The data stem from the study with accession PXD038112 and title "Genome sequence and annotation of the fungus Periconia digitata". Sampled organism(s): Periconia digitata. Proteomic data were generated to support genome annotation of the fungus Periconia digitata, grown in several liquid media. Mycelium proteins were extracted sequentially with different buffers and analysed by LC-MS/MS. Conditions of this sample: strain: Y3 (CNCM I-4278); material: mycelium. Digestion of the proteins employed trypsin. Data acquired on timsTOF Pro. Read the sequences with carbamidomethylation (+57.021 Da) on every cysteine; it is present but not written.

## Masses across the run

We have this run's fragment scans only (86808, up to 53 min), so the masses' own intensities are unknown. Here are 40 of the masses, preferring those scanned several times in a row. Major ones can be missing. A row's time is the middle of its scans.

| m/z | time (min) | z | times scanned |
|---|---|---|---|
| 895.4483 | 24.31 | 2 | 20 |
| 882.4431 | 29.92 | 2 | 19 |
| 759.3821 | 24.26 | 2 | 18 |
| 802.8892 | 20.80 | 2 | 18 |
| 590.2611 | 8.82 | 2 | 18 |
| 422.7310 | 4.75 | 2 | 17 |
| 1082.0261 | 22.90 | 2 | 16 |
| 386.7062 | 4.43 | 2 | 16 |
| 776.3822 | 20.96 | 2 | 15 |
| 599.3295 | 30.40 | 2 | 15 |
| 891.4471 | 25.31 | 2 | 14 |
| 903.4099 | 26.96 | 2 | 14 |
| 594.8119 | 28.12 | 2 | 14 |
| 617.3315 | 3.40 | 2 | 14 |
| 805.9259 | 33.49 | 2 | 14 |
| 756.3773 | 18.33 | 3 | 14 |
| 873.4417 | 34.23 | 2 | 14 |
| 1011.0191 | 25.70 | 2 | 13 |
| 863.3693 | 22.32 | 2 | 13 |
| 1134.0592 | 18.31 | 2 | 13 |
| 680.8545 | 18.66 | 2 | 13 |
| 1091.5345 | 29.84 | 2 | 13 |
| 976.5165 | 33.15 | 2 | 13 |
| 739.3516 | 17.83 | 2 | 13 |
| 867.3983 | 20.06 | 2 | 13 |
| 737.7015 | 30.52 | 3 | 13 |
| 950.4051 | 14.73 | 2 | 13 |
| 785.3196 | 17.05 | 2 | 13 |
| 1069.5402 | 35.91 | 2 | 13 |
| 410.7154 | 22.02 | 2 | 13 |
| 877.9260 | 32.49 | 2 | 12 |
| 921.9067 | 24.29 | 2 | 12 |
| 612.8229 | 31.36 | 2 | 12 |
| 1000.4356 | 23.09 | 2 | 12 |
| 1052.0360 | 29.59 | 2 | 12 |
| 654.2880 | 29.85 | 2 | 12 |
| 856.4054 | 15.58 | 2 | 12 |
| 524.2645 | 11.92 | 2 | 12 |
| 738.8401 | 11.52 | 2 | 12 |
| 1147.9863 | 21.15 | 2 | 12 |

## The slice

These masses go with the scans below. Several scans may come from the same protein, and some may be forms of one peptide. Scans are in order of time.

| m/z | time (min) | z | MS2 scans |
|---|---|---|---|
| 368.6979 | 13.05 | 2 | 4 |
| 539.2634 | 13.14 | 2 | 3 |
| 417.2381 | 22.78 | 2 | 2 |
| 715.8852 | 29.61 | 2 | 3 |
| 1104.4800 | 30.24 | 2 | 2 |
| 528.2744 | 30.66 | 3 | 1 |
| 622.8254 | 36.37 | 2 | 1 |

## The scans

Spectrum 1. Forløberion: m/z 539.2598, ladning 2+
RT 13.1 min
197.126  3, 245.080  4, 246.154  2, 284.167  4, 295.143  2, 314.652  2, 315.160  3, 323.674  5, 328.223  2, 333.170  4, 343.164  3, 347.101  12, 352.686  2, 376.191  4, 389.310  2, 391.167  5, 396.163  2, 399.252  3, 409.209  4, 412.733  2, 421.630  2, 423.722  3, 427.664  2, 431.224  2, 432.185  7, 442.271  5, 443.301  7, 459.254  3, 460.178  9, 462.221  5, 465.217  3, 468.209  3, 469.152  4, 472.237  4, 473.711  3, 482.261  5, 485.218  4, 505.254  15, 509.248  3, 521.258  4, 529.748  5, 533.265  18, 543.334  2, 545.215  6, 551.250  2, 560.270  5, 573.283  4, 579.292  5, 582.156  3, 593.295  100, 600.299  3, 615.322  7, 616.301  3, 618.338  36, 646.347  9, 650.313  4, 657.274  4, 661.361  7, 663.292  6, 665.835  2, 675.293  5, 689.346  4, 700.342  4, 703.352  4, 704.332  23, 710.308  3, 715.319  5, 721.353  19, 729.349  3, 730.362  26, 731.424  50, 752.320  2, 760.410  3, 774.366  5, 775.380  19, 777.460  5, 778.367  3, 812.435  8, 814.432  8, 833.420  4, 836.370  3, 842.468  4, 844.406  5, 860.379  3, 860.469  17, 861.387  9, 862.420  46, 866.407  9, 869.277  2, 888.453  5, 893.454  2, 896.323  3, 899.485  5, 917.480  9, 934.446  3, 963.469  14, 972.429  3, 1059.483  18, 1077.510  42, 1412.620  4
Suggested sequence: unassigned

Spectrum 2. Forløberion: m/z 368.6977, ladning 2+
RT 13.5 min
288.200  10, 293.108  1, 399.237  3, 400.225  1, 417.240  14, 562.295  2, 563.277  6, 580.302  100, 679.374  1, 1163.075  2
Suggested sequence: not identified

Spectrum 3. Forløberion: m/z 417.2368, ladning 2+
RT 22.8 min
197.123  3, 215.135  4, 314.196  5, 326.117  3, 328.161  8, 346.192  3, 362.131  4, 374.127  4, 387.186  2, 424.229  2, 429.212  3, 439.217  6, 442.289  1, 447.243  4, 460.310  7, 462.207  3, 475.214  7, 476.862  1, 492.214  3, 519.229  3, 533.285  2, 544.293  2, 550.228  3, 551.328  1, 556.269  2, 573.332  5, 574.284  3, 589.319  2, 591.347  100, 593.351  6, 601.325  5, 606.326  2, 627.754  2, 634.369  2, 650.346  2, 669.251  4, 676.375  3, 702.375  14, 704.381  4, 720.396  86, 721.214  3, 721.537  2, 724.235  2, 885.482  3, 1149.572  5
Suggested sequence: LEMTLVK (prob. 85%)
Source protein: CORD and CS domain protein (PDIGIT_LOCUS974, A0A9W4U414)
Ions assigned: 215.135 (a(2)), 460.310 (y(4)), 475.214 (b(4)), 573.332 (y(5)-18), 591.347 (y(5)), 702.375 (y(6)-18), 720.396 (y(6))

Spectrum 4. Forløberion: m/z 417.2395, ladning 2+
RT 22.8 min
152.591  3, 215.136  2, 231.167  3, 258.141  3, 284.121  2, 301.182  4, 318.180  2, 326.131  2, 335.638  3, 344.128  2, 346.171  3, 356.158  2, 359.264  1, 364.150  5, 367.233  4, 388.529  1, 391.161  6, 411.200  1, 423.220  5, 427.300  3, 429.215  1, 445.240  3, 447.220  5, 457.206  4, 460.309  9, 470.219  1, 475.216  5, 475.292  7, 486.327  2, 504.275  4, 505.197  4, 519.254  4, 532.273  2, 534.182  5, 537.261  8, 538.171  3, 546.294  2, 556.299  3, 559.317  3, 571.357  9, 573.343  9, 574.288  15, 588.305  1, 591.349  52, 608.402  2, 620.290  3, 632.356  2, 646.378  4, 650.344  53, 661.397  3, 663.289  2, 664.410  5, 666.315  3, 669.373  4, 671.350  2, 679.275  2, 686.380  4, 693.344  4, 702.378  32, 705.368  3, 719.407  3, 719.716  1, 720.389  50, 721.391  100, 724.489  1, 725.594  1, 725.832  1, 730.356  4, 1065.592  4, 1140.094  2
Same precursor as scan 3 and at about the same time. Recurring here: scan 3's b(4), y(4), y(5) and y(6).
Suggested sequence: LEMTLVK (prob. 98%)
Source protein: CORD and CS domain protein (PDIGIT_LOCUS974, A0A9W4U414)
Ions assigned: 215.136 (a(2)), 346.171 (a(3)), 356.158 (b(3)-18), 359.264 (y(3)), 447.220 (a(4)), 457.206 (b(4)-18), 460.309 (y(4)), 475.216 (b(4)), 573.343 (y(5)-18), 588.305 (b(5)), 591.349 (y(5)), 702.378 (y(6)-18), 720.389 (y(6))

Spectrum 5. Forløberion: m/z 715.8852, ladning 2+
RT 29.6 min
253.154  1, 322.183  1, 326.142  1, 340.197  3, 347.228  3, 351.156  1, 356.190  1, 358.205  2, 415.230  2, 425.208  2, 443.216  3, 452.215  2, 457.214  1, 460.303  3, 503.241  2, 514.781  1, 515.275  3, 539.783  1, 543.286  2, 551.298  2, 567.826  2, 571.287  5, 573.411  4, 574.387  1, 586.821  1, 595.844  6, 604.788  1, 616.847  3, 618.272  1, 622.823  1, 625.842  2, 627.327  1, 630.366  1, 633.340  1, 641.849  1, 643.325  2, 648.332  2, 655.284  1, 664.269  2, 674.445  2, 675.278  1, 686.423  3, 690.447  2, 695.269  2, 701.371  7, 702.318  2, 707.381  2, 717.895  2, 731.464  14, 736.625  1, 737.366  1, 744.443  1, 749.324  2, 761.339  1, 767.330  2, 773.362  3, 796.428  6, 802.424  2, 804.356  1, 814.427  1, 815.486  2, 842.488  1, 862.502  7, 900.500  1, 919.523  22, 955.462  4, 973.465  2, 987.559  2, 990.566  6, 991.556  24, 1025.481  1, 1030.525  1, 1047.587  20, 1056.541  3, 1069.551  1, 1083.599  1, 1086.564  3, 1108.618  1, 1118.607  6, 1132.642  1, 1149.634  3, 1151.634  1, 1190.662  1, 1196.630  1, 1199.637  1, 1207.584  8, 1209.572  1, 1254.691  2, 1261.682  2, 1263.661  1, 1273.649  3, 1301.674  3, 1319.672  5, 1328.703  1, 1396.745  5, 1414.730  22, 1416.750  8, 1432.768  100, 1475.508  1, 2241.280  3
Suggested sequence: no reliable match

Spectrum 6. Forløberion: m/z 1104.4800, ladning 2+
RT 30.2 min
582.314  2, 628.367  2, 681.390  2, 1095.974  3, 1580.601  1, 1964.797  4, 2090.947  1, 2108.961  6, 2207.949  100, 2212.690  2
Suggested sequence: AATPQIVEES[Phospho]EDDDPAAEIK (prob. 50%)
Source protein: CORD and CS domain protein (PDIGIT_LOCUS974, A0A9W4U414), if the peptide is right
Ions assigned: 582.314 (b(6)), 628.367 (y(6)), 681.390 (b(7)), 1095.974 (precursor-17^2+), 1580.601 (b(14)), 2207.949 (precursor)

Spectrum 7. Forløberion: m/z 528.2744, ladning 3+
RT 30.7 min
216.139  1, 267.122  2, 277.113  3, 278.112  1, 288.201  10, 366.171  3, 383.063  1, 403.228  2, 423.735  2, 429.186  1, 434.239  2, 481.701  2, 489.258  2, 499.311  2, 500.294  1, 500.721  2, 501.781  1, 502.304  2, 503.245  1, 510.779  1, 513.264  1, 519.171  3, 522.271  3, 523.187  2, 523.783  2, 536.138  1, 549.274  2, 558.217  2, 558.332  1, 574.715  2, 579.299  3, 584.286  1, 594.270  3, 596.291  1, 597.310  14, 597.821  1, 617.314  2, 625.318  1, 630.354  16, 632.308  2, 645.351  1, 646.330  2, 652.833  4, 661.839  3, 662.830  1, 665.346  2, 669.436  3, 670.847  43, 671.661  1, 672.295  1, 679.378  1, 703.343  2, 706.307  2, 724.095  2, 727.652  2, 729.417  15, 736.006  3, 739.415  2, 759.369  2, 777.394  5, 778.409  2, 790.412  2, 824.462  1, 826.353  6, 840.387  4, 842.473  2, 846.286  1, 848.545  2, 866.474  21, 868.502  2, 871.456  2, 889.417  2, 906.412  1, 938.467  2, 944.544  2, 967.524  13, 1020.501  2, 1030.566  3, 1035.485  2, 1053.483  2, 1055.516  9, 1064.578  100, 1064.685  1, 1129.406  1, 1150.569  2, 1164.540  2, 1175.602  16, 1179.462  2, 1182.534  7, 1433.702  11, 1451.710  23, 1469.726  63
Suggested sequence: IEFEPTHVNLDLR (prob. 99%)
Source protein: CORD and CS domain protein (PDIGIT_LOCUS974, A0A9W4U414)
Ions assigned: 288.201 (y(2)), 403.228 (y(3)), 522.271 (precursor-18^3+), 523.783 (y(9)-18^2+), 549.274 (internal PTHVN), 597.310 (y(10)^2+), 630.354 (y(5)), 661.839 (y(11)-18^2+), 670.847 (y(11)^2+), 729.417 (y(6)), 866.474 (y(7)), 967.524 (y(8)), 1064.578 (y(9)), 1175.602 (y(10)-18), 1451.710 (y(12)-18), 1469.726 (y(12))

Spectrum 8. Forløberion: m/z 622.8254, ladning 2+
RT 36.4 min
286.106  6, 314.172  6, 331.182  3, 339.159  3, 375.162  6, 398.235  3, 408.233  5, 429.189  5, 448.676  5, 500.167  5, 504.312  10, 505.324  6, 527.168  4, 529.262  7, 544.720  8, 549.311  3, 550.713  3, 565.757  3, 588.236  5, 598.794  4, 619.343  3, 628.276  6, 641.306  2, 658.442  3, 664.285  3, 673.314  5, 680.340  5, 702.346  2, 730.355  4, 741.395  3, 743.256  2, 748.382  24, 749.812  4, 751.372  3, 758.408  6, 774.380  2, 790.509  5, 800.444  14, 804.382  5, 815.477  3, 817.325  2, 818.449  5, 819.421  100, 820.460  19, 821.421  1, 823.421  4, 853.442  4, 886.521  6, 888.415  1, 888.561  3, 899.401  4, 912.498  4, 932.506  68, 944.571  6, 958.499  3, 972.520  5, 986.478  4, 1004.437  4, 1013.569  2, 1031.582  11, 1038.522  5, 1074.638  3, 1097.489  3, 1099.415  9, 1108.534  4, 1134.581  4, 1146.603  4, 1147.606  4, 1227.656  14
Suggested sequence: unknown
Several fragments fit a peptide of similar m/z: VDVLAEDPFLK (2+), giving 314.172 (b(3)), 619.343 (y(5)), 819.421 (y(7)), 932.506 (y(8)), 986.478 (b(9)), 1031.582 (y(9)), 1146.603 (y(10))

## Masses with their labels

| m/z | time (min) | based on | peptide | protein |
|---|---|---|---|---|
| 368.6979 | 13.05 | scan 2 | unknown | - |
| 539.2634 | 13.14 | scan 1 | unknown | - |
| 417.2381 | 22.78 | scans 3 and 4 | LEMTLVK | CORD and CS domain protein (A0A9W4U414) |
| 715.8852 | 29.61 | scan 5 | unknown | - |
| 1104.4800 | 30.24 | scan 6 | AATPQIVEES[Phospho]EDDDPAAEIK (uncertain) | CORD and CS domain protein (A0A9W4U414), if the peptide is right |
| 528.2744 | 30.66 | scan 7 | IEFEPTHVNLDLR | CORD and CS domain protein (A0A9W4U414) |
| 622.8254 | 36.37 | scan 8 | unknown | - |

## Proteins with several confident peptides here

- Scans 3, 4 and 7: 2 peptides of CORD and CS domain protein (PDIGIT_LOCUS974, A0A9W4U414). These scans cover residues 239-251 and 282-288 of its 316 residues. Scan 6 may belong here too.